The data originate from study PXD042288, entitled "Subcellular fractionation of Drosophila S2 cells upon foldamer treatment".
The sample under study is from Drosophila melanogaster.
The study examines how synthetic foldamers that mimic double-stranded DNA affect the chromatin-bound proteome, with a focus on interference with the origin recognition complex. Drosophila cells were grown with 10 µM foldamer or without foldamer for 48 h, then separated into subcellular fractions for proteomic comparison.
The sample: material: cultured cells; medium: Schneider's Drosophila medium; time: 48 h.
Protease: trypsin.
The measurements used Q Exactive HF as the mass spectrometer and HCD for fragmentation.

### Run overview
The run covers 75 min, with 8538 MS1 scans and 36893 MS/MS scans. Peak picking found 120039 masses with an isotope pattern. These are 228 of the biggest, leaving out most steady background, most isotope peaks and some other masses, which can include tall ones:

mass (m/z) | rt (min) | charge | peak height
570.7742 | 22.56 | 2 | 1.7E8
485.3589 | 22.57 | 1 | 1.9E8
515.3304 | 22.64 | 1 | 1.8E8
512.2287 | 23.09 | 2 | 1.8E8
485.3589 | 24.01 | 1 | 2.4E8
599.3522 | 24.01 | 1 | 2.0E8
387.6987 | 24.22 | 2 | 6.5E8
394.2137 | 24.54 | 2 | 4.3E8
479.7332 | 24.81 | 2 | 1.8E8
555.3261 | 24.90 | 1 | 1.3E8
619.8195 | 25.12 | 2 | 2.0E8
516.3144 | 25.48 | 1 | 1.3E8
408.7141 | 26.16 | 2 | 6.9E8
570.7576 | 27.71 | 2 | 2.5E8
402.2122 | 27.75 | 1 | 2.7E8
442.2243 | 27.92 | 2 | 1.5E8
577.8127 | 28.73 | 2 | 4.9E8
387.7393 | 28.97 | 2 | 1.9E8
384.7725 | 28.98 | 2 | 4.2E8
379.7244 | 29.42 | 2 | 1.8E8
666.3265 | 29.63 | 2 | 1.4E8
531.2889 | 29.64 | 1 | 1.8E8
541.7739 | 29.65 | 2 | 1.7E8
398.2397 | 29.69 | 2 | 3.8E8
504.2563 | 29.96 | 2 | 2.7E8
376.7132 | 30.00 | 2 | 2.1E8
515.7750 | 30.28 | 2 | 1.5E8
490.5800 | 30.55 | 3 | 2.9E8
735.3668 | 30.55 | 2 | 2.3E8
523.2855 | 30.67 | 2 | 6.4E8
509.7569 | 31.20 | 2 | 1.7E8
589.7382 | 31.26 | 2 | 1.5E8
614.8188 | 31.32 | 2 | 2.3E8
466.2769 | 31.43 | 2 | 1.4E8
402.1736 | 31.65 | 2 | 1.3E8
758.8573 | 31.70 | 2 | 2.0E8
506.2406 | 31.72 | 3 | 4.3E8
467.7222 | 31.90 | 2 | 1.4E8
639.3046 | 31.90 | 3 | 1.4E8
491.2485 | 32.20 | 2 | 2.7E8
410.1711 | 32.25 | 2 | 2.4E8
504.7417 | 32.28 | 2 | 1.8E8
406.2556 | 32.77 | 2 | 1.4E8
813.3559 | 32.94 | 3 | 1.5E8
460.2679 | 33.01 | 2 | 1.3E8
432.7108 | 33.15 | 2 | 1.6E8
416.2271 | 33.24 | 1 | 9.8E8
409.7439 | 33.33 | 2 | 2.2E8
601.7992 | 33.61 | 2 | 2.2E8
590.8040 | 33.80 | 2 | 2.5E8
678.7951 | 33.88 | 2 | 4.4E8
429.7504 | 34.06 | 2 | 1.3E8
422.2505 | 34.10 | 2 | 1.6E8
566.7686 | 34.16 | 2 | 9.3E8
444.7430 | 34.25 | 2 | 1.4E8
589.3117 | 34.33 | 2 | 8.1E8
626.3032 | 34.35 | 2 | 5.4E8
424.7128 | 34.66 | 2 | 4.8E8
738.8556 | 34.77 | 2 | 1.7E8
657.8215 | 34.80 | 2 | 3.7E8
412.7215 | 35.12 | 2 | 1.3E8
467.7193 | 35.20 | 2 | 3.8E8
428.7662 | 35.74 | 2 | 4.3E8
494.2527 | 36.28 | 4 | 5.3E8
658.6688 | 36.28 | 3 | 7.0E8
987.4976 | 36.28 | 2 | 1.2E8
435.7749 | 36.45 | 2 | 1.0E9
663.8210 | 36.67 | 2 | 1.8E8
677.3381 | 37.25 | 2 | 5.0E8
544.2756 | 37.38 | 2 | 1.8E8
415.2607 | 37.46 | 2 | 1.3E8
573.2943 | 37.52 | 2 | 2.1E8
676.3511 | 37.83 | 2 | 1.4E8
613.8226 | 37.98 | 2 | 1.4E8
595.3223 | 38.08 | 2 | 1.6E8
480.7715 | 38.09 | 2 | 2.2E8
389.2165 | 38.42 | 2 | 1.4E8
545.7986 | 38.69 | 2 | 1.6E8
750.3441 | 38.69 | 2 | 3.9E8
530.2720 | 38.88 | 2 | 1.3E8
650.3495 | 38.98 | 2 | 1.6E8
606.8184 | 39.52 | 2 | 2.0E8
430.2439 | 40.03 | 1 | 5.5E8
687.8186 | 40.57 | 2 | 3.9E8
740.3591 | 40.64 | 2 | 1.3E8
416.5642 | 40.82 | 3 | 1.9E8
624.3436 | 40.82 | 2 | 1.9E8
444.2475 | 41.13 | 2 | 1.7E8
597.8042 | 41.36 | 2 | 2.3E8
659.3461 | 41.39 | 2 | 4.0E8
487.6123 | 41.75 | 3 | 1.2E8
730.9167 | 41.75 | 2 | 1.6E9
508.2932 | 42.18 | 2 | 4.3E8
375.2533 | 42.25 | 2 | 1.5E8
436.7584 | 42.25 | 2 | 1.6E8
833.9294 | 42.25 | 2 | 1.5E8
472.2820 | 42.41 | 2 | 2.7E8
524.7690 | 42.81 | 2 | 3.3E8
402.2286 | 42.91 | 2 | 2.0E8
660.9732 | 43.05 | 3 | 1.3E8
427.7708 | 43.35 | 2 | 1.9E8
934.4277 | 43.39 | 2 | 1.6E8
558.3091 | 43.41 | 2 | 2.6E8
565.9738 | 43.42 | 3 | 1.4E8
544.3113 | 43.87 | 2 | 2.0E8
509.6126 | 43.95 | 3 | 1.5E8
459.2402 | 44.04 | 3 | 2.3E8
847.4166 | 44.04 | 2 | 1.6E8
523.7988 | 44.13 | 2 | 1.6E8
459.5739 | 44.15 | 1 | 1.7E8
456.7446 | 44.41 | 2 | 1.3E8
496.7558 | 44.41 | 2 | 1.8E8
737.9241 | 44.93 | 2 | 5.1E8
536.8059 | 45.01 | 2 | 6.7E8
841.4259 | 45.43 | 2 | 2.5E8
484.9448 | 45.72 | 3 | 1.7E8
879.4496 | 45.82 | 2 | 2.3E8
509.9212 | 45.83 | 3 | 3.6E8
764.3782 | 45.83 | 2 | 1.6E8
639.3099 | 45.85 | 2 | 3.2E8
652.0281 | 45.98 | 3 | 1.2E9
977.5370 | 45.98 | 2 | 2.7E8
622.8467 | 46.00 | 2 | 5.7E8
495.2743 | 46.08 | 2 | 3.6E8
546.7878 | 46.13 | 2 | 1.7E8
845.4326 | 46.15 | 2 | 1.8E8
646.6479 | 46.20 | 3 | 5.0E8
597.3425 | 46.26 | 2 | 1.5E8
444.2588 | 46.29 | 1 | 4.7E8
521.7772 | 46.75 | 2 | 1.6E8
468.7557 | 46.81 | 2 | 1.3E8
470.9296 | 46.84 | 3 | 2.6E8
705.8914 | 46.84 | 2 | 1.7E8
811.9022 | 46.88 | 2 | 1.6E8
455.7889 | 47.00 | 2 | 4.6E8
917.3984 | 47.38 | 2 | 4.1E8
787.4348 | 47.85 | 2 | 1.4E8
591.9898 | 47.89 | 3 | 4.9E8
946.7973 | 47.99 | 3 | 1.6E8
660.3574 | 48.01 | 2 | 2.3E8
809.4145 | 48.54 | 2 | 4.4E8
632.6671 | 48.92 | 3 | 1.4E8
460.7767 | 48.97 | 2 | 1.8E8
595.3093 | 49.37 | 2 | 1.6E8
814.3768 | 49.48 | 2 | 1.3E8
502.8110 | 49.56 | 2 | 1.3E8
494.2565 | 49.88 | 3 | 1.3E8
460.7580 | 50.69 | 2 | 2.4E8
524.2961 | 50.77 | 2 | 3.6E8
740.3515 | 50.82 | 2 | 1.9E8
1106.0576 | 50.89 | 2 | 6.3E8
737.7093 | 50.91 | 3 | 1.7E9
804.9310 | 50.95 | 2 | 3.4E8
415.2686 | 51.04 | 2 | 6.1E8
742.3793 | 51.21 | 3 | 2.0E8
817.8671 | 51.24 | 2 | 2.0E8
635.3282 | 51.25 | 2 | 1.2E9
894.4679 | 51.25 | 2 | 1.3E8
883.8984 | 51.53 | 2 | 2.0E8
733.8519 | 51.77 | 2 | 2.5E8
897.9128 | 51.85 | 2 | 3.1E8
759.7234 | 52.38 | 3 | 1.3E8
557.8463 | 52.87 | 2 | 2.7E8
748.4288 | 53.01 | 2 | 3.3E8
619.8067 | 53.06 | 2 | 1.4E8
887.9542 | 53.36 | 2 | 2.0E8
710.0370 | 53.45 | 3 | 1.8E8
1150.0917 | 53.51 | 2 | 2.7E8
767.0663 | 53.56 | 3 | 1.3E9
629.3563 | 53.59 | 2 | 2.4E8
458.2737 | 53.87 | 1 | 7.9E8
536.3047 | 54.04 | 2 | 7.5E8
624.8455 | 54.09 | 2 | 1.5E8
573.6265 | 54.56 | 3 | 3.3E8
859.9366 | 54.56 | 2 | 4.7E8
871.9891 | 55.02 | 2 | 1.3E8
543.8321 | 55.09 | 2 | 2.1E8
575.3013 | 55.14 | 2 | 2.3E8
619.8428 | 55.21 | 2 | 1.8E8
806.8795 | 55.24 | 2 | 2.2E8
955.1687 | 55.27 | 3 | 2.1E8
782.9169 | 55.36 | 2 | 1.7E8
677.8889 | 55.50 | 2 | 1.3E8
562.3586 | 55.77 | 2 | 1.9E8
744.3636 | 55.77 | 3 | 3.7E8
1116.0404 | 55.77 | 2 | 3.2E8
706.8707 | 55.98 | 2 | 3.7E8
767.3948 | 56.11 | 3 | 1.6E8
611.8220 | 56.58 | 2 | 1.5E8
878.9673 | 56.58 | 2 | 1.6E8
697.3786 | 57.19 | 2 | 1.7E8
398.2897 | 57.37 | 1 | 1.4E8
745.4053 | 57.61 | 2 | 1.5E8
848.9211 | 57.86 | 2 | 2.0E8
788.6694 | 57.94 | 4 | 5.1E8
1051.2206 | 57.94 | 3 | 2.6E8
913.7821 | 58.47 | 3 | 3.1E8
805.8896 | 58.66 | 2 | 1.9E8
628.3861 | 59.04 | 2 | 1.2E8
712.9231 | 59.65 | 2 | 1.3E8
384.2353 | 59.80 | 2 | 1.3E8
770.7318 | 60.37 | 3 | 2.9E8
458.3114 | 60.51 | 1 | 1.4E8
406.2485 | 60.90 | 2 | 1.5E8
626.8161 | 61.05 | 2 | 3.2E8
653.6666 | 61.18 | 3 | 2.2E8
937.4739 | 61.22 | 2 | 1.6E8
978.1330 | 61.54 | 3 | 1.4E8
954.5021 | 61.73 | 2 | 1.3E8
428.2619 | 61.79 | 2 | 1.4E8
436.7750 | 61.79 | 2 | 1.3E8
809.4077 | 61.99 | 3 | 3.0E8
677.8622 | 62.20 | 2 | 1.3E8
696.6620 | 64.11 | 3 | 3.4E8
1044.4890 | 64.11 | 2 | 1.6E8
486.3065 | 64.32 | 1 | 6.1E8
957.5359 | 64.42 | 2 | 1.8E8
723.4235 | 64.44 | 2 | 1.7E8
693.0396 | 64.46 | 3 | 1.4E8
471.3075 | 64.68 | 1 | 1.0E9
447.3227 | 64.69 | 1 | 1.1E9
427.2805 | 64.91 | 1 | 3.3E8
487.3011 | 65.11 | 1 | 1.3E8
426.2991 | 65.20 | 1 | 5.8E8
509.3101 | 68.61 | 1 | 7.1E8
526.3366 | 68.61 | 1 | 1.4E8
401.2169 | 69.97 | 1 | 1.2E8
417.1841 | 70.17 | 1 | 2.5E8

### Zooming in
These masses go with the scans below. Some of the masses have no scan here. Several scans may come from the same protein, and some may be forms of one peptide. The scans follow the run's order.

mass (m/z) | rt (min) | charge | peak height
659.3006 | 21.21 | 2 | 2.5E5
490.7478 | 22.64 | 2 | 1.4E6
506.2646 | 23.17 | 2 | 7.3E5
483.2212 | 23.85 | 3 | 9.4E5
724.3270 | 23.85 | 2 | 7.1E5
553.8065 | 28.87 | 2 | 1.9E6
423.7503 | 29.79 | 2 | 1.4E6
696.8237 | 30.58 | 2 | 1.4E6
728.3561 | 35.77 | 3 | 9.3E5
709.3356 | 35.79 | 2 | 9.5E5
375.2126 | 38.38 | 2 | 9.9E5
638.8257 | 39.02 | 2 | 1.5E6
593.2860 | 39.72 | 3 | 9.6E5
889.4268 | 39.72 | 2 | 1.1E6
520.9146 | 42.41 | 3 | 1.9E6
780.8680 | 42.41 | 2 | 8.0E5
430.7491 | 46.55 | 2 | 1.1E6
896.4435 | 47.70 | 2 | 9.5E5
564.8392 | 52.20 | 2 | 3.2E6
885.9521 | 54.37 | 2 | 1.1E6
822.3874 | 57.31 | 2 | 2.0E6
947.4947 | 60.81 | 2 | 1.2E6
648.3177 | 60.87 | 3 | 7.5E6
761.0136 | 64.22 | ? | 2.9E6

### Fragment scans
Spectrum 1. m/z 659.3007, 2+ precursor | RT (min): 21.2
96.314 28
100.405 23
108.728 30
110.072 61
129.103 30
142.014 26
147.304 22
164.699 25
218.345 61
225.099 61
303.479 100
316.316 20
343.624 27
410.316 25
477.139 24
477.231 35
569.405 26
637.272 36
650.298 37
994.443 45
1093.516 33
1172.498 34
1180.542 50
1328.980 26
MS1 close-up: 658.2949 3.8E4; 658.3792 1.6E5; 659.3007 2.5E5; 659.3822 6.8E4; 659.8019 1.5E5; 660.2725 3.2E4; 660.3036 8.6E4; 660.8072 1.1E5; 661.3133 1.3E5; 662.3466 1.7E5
Interpretation: HSLAAC[+58.0055]C[+58.0055]AANLK (50%); alternatively something unlisted (50%)
Fragment matches: y_10 = 1093.516 | y_11 = 1180.542 | b_2 = 225.099 | y_1-H2O = 129.103 | precursor-H2O++ = 650.298 | imm H = 110.072

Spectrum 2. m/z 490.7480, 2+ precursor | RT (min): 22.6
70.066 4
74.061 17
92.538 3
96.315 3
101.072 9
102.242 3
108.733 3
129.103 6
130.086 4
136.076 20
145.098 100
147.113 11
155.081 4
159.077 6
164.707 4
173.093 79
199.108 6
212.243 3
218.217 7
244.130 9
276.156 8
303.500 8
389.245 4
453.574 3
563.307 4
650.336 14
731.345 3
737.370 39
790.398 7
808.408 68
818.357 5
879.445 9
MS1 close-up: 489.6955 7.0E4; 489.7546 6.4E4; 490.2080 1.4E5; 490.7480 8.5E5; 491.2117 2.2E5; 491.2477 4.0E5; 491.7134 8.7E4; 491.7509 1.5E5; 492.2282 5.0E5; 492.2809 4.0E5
Interpretation: TAMKSWEK (70%); alternatively something unlisted (30%)
Fragment matches: y_1 = 147.113 | y_2 = 276.156 | y_6 = 808.408 | y_7 = 879.445 | b_2 = 173.093 | y_1-H2O = 129.103 | y_1-NH3 = 130.086 | y_6-H2O = 790.398 | b_2-H2O = 155.081 | a_1 = 74.061 | a_2 = 145.098

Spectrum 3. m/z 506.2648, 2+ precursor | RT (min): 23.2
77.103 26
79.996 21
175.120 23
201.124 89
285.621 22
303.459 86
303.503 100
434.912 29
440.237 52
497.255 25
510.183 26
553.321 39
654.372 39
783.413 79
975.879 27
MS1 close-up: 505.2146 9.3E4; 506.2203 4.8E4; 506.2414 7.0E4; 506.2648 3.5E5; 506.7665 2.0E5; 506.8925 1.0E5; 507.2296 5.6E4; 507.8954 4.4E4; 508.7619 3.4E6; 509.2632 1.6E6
Interpretation: EVETLQHR (99%)
Fragment matches: y_1 = 175.120 | y_3 = 440.237 | y_4 = 553.321 | y_5 = 654.372 | y_6 = 783.413 | a_2 = 201.124 | precursor-H2O++ = 497.255

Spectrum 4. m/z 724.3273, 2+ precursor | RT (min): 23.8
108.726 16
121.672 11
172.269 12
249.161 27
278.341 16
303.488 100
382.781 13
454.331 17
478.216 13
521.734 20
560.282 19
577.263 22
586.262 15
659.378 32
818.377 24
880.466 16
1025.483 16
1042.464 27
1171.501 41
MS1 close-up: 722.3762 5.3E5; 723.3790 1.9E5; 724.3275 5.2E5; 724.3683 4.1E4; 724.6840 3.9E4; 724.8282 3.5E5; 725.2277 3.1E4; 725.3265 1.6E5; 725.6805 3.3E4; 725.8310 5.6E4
Interpretation: YIESHEEEAQGR (90%)
Fragment matches: y_5 = 560.282 | y_7 = 818.377 | y_8++ = 478.216 | y_9 = 1042.464 | y_9++ = 521.734 | y_10 = 1171.501 | y_10++ = 586.262 | a_2 = 249.161

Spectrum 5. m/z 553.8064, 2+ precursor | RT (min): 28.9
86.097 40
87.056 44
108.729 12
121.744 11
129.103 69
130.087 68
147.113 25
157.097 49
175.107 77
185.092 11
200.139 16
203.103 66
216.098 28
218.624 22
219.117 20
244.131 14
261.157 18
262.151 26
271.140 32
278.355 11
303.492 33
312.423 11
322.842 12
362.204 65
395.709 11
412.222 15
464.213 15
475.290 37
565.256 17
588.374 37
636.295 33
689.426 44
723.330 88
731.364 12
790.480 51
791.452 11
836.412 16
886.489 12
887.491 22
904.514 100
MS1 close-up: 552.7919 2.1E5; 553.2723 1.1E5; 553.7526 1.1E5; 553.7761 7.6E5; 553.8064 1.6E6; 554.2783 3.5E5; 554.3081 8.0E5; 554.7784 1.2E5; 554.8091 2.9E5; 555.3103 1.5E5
Interpretation: TTNTTLITNK (99%)
Fragment matches: y_1 = 147.113 | y_2 = 261.157 | y_3 = 362.204 | y_4 = 475.290 | y_5 = 588.374 | y_6 = 689.426 | y_8 = 904.514 | b_2 = 203.103 | y_1-H2O = 129.103 | y_1-NH3 = 130.087 | y_2-NH3 = 244.131 | y_8-NH3 = 887.491 | b_2-H2O = 185.092 | a_2 = 175.107 | internal-TN = 216.098 | imm L/I = 86.097 | imm N = 87.056
Probably mixed in: GVNLSATSDSR (2+), giving b_2 = 157.097 | y_2 = 262.151 | b_3 = 271.140 | y_4 = 464.213 | y_5 = 565.256 | y_6 = 636.295 | y_7 = 723.330 | y_8 = 836.412

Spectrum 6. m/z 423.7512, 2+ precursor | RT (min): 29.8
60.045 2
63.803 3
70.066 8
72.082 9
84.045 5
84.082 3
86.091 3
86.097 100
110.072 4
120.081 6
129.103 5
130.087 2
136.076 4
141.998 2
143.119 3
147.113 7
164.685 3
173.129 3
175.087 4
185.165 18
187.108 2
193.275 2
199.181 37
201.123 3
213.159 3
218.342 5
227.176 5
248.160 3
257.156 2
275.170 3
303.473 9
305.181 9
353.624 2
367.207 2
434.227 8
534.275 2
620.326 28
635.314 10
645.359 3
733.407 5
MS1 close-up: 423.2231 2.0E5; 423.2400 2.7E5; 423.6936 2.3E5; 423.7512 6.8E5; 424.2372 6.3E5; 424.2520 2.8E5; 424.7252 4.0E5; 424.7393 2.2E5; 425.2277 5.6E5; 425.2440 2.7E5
Interpretation: IISVEGTK (99%)
Fragment matches: y_1 = 147.113 | y_2 = 248.160 | y_3 = 305.181 | y_4 = 434.227 | y_6 = 620.326 | y_7 = 733.407 | y_7++ = 367.207 | b_2 = 227.176 | y_1-H2O = 129.103 | y_1-NH3 = 130.087 | a_2 = 199.181 | internal-IS-CO = 173.129 | internal-SV = 187.108 | internal-IS = 201.123 | imm S = 60.045 | imm V = 72.082 | imm E-H2O = 84.045 | imm K-NH3 = 84.082 | imm L/I = 86.097

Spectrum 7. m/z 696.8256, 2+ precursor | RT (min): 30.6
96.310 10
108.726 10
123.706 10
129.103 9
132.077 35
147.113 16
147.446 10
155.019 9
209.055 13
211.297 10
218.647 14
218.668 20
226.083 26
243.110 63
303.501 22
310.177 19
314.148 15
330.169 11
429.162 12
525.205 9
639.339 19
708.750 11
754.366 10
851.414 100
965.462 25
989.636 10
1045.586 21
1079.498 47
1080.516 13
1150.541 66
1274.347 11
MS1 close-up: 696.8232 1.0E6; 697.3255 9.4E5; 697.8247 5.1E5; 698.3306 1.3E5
Interpretation: NQANNPDSELYK (99%)
Fragment matches: y_1 = 147.113 | y_2 = 310.177 | y_5 = 639.339 | y_6 = 754.366 | y_7 = 851.414 | y_8 = 965.462 | y_9 = 1079.498 | y_10 = 1150.541 | b_2 = 243.110 | b_3 = 314.148 | y_1-H2O = 129.103 | b_2-NH3 = 226.083 | b_5-NH3 = 525.205 | internal-SEL = 330.169 | internal-PDSE = 429.162

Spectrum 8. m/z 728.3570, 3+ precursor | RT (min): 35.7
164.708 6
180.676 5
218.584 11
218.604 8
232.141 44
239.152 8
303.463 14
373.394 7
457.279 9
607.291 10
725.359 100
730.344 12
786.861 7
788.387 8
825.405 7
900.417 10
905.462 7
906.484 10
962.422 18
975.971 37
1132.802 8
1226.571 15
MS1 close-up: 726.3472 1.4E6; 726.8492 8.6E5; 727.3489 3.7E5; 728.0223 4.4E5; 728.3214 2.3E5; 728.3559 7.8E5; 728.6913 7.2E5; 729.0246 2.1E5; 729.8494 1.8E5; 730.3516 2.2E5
Interpretation: VRQPEDPLERPEEPYDGR isolated at M+1 (90%)
Fragment matches: y_2 = 232.141 | y_5 = 607.291 | y_8 = 962.422 | y_13++ = 786.861 | b_6 = 725.359 | b_13++ = 788.387 | b_16++ = 975.971 | b_2-NH3 = 239.152

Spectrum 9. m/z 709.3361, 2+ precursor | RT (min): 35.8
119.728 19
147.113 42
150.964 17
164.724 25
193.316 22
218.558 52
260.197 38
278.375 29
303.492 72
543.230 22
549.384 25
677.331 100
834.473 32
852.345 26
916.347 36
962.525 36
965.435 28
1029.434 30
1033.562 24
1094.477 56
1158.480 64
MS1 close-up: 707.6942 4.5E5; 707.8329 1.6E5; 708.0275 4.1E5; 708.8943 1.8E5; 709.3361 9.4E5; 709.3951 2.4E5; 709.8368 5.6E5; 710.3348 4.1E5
Interpretation: [Gln->pyro-Glu]-QQM[Oxidation]RDEELELK (95%)
Fragment matches: y_1 = 147.113 | y_2 = 260.197 | b_4 = 543.230 | b_7 = 916.347 | b_8 = 1029.434 | b_9 = 1158.480 | b_7-CH4SO = 852.345 | b_8-CH4SO = 965.435 | b_9-CH4SO = 1094.477

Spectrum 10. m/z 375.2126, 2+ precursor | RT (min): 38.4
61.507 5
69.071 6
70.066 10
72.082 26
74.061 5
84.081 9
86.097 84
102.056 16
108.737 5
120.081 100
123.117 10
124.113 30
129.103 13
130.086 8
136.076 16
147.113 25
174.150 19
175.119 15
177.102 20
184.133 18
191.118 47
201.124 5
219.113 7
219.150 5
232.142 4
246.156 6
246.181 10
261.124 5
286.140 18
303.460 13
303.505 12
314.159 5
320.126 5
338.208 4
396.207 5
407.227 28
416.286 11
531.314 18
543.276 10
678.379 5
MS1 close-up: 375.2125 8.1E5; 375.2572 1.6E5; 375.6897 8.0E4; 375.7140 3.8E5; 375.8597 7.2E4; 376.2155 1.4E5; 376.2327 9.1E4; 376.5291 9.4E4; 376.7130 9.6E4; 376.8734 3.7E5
Interpretation: AFDGLVK (99%)
Fragment matches: y_1 = 147.113 | y_2 = 246.181 | y_4 = 416.286 | y_5 = 531.314 | y_6 = 678.379 | b_2 = 219.113 | y_1-H2O = 129.103 | y_1-NH3 = 130.086 | a_2 = 191.118 | internal-DGL = 286.140 | internal-FDG = 320.126 | imm V = 72.082 | imm K-NH3 = 84.081 | imm L/I = 86.097 | imm F = 120.081

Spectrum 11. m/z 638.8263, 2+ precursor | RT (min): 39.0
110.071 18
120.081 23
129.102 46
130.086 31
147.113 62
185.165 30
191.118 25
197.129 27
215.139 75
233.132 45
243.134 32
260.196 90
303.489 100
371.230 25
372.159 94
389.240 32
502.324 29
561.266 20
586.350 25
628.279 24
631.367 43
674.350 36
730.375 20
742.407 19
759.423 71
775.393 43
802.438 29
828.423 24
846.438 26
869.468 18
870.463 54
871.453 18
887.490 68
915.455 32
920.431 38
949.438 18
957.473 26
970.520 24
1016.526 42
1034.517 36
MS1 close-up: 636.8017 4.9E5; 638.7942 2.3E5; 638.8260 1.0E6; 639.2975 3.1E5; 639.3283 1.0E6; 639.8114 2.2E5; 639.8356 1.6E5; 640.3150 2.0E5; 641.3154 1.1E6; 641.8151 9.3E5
Interpretation: ELM[Oxidation]QQELELK (99%)
Fragment matches: y_1 = 147.113 | y_2 = 260.196 | y_3 = 389.240 | y_4 = 502.324 | y_5 = 631.367 | y_6 = 759.423 | y_7 = 887.490 | y_8 = 1034.517 | b_2 = 243.134 | y_1-H2O = 129.102 | y_1-NH3 = 130.086 | y_3-H2O = 371.230 | y_7-H2O = 869.468 | y_7-NH3 = 870.463 | y_8-CH4SO = 970.520 | b_3-H2O = 372.159 | b_5-H2O = 628.279 | a_2 = 215.139

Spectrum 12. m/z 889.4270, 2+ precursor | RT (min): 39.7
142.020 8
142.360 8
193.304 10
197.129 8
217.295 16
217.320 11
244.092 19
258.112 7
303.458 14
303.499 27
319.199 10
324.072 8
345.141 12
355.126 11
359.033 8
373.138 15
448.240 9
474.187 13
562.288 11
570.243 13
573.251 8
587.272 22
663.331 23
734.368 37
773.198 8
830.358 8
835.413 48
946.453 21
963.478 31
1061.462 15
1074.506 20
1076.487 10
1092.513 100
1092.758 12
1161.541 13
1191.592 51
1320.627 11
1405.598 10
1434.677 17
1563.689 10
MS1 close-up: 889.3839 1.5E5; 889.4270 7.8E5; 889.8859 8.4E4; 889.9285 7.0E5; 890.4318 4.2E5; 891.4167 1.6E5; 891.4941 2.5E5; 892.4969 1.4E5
Interpretation: ITENEVEQTATNEATK (99%)
Fragment matches: y_3 = 319.199 | y_4 = 448.240 | y_5 = 562.288 | y_6 = 663.331 | y_7 = 734.368 | y_8 = 835.413 | y_9 = 963.478 | y_10 = 1092.513 | y_11 = 1191.592 | y_12 = 1320.627 | y_13 = 1434.677 | y_14 = 1563.689 | b_5 = 587.272 | y_9-NH3 = 946.453 | y_10-H2O = 1074.506 | b_2-H2O = 197.129 | b_5-NH3 = 570.243 | internal-EN = 244.092 | internal-TEN = 345.141 | internal-ENE-H2O = 355.126 | internal-ENE = 373.138

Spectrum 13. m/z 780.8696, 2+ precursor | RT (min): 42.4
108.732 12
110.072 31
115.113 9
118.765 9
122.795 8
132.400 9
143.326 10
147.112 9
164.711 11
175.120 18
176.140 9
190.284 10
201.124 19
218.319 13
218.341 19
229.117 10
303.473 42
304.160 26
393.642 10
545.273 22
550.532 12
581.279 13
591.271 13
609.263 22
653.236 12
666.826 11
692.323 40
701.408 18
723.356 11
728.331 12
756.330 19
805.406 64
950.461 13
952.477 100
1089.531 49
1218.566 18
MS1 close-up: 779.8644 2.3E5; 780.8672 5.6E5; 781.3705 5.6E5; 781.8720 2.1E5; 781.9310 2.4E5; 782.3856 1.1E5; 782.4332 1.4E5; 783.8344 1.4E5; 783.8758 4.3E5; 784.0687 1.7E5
Interpretation: DLNEHFLTSAEER (99%)
Fragment matches: y_1 = 175.120 | y_2 = 304.160 | y_5 = 591.271 | y_6 = 692.323 | y_7 = 805.406 | y_8 = 952.477 | y_9 = 1089.531 | y_9++ = 545.273 | y_10 = 1218.566 | y_12++ = 723.356 | b_2 = 229.117 | b_5 = 609.263 | b_6 = 756.330 | a_2 = 201.124 | a_6 = 728.331 | imm H = 110.072

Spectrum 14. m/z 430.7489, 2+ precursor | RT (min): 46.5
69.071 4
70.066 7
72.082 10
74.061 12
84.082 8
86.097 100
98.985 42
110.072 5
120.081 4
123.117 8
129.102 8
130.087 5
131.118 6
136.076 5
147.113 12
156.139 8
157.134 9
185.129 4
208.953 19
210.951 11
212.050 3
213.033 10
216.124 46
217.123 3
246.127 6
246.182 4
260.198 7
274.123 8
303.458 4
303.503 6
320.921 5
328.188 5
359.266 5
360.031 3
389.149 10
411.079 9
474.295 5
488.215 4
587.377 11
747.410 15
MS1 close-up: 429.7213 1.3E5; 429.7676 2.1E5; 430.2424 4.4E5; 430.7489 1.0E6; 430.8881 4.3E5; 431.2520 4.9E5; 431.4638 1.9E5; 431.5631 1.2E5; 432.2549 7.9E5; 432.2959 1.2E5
Interpretation: C[+58.0055]INIVLK (45%); alternatively something unlisted (55%)
Fragment matches: y_1 = 147.113 | y_2 = 260.198 | y_3 = 359.266 | b_3 = 389.149 | y_1-H2O = 129.102 | y_1-NH3 = 130.087 | imm V = 72.082 | imm K-NH3 = 84.082 | imm L/I = 86.097

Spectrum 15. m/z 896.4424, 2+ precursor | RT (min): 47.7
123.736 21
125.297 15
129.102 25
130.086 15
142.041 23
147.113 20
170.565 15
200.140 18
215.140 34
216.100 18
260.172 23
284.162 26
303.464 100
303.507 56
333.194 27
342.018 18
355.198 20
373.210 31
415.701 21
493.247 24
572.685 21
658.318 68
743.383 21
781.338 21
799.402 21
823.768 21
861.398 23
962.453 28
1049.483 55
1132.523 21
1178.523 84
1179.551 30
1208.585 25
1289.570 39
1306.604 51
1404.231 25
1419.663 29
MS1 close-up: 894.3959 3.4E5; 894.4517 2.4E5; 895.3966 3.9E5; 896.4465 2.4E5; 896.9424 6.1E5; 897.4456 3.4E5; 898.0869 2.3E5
Interpretation: LTSALQESTANVDEWK (99%)
Fragment matches: y_1 = 147.113 | y_2 = 333.194 | y_7 = 861.398 | y_8 = 962.453 | y_9 = 1049.483 | y_10 = 1178.523 | y_11 = 1306.604 | y_12 = 1419.663 | b_2 = 215.140 | b_4 = 373.210 | b_7 = 743.383 | y_1-H2O = 129.102 | y_1-NH3 = 130.086 | y_5-H2O = 658.318 | y_11-NH3 = 1289.570 | b_3-H2O = 284.162 | b_4-H2O = 355.198

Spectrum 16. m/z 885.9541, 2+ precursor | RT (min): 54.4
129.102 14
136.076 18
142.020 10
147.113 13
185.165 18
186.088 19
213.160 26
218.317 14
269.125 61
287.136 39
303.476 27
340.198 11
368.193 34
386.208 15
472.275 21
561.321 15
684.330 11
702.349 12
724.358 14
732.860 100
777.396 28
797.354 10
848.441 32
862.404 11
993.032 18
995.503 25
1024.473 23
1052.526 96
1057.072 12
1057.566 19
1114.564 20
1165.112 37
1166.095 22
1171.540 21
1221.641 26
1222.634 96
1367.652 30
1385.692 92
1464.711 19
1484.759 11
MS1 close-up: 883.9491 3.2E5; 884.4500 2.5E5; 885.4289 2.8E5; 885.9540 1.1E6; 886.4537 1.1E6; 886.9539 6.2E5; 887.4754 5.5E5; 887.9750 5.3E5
Interpretation: ANTVYGLGFASEAELTK (99%)
Fragment matches: y_1 = 147.113 | y_5 = 561.321 | y_7 = 777.396 | y_8 = 848.441 | y_9 = 995.503 | y_10 = 1052.526 | y_12 = 1222.634 | y_13 = 1385.692 | y_14 = 1484.759 | b_2 = 186.088 | b_3 = 287.136 | b_4 = 386.208 | y_1-H2O = 129.102 | y_4-H2O = 472.275 | b_3-H2O = 269.125 | b_4-H2O = 368.193 | b_7-NH3 = 702.349 | imm Y = 136.076

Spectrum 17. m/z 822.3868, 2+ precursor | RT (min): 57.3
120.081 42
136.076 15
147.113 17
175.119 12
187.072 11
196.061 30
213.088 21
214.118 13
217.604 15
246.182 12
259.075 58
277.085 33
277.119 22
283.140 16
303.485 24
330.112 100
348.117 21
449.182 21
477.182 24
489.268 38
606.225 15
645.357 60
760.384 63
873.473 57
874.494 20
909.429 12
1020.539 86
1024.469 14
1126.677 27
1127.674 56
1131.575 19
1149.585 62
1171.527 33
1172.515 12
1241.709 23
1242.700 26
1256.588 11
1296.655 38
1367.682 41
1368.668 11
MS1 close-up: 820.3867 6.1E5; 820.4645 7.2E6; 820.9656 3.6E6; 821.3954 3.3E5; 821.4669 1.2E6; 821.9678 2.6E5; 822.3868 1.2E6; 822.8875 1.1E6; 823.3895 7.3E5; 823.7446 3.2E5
Interpretation: EM[Oxidation]AFEFLDGVNEVK (99%)
Fragment matches: y_1 = 147.113 | y_2 = 246.182 | y_4 = 489.268 | y_6 = 645.357 | y_7 = 760.384 | y_8 = 873.473 | y_9 = 1020.539 | y_10 = 1149.585 | y_11 = 1296.655 | y_12 = 1367.682 | b_2 = 277.085 | y_10-H2O = 1131.575 | b_2-CH4SO = 213.088 | b_2-H2O = 259.075 | b_3-H2O = 330.112 | b_4-H2O = 477.182 | b_5-H2O = 606.225 | internal-VN = 214.118 | internal-FE = 277.119 | imm F = 120.081

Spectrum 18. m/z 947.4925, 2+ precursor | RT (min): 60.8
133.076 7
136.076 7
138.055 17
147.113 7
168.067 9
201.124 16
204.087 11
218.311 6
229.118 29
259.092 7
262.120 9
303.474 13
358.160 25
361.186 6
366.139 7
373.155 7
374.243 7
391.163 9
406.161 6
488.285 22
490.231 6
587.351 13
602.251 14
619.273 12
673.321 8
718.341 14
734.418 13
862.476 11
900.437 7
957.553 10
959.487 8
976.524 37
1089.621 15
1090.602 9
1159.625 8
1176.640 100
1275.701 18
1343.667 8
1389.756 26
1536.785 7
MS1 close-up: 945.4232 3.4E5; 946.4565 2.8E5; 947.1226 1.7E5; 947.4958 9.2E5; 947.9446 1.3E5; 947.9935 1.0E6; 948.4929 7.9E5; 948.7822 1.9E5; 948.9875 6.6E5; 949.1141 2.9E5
Interpretation: VEEFNVSINQFVNNIK (99%)
Fragment matches: y_1 = 147.113 | y_3 = 374.243 | y_4 = 488.285 | y_5 = 587.351 | y_6 = 734.418 | y_7 = 862.476 | y_8 = 976.524 | y_9 = 1089.621 | y_10 = 1176.640 | y_11 = 1275.701 | y_12 = 1389.756 | b_2 = 229.118 | b_3 = 358.160 | b_5 = 619.273 | b_6 = 718.341 | y_8-NH3 = 959.487 | y_10-NH3 = 1159.625 | b_5-NH3 = 602.251 | b_8-H2O = 900.437 | a_2 = 201.124 | internal-EE = 259.092 | internal-FN = 262.120 | internal-FNV = 361.186 | internal-EFN = 391.163 | internal-EEF = 406.161 | internal-EFNV = 490.231

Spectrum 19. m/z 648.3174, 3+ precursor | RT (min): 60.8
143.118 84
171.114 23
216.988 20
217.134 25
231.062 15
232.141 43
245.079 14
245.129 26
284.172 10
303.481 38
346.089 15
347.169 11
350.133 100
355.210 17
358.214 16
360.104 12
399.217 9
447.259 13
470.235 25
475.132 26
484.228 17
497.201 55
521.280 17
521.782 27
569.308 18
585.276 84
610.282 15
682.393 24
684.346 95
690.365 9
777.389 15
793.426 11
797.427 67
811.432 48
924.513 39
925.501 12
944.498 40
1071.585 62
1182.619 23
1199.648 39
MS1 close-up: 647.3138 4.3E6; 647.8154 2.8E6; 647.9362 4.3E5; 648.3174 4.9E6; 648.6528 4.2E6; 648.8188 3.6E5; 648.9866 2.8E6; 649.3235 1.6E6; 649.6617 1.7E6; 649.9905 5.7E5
Interpretation: GLDDDEVQFLELVDAHK (99%)
Fragment matches: y_2 = 284.172 | y_3 = 355.210 | y_4 = 470.235 | y_5 = 569.308 | y_6 = 682.393 | y_7 = 811.432 | y_8 = 924.513 | y_9 = 1071.585 | y_10 = 1199.648 | b_2 = 171.114 | y_7-H2O = 793.426 | y_10-NH3 = 1182.619 | a_2 = 143.118 | internal-DDD = 346.089 | internal-DDE = 360.104 | internal-DDDE = 475.132

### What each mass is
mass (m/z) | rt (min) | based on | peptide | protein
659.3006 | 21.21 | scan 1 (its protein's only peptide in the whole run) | HSLAAC[+58.0055]C[+58.0055]AANLK (uncertain) | HDC01527 (Q6IHR2), if the peptide is right (rests on one peptide)
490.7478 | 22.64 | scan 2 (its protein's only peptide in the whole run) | TAMKSWEK (uncertain) | Sema2a, if the peptide is right (rests on one peptide)
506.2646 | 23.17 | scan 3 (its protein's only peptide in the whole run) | EVETLQHR | AT25567p (Q9VC66) (rests on one peptide)
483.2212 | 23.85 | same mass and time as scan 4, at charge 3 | YIESHEEEAQGR | CycH-RA
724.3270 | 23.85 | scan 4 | YIESHEEEAQGR | CycH-RA
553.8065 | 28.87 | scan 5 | TTNTTLITNK | AT07420p (Q7JWU9)
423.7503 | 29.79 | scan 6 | IISVEGTK | homer
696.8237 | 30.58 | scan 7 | NQANNPDSELYK | CycH-RA
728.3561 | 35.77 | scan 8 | VRQPEDPLERPEEPYDGR isolated at M+1 | AT07420p (Q7JWU9)
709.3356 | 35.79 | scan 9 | [Gln->pyro-Glu]-QQM[Oxidation]RDEELELK | AT07420p (Q7JWU9)
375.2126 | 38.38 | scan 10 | AFDGLVK | Slbp
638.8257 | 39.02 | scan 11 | ELM[Oxidation]QQELELK | homer
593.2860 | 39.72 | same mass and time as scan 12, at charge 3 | ITENEVEQTATNEATK | AT07420p (Q7JWU9)
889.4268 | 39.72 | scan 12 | ITENEVEQTATNEATK | AT07420p (Q7JWU9)
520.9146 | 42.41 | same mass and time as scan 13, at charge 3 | DLNEHFLTSAEER | CycH-RA
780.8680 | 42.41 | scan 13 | DLNEHFLTSAEER | CycH-RA
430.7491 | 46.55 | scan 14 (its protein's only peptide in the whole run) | C[+58.0055]INIVLK (only a guess) | pds5, if the peptide is right (rests on one peptide)
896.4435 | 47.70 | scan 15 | LTSALQESTANVDEWK | homer
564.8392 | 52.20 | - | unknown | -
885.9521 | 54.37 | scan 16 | ANTVYGLGFASEAELTK | homer
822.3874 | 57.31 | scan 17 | EM[Oxidation]AFEFLDGVNEVK | Slbp
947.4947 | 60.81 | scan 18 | VEEFNVSINQFVNNIK | CycH-RA
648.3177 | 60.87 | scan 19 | GLDDDEVQFLELVDAHK | AT07420p (Q7JWU9)
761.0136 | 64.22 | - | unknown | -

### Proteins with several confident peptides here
- Scans 4, 7, 13 and 18: 4 peptides of Cyclin-H (CycH-RA, C6SV35). These scans cover residues 33-57, 118-133 and 280-291 of its 327 residues.
- Scans 5, 8, 9, 12 and 19: 5 peptides of AT07420p (Dmel\CG14480, Q7JWU9). These scans cover residues 25-42, 71-87, 93-103, 165-180 and 186-195 of its 249 residues.
- Scans 6, 11, 15 and 16: 4 peptides of Homer, isoform E (homer, Q0E8S7). These scans cover residues 47-54, 82-98, 265-280 and 336-345 of its 531 residues.
- Scans 10 and 17: 2 peptides of Histone RNA hairpin-binding protein (Slbp, Q9VAN6). These scans cover residues 86-99 and 241-247 of its 276 residues.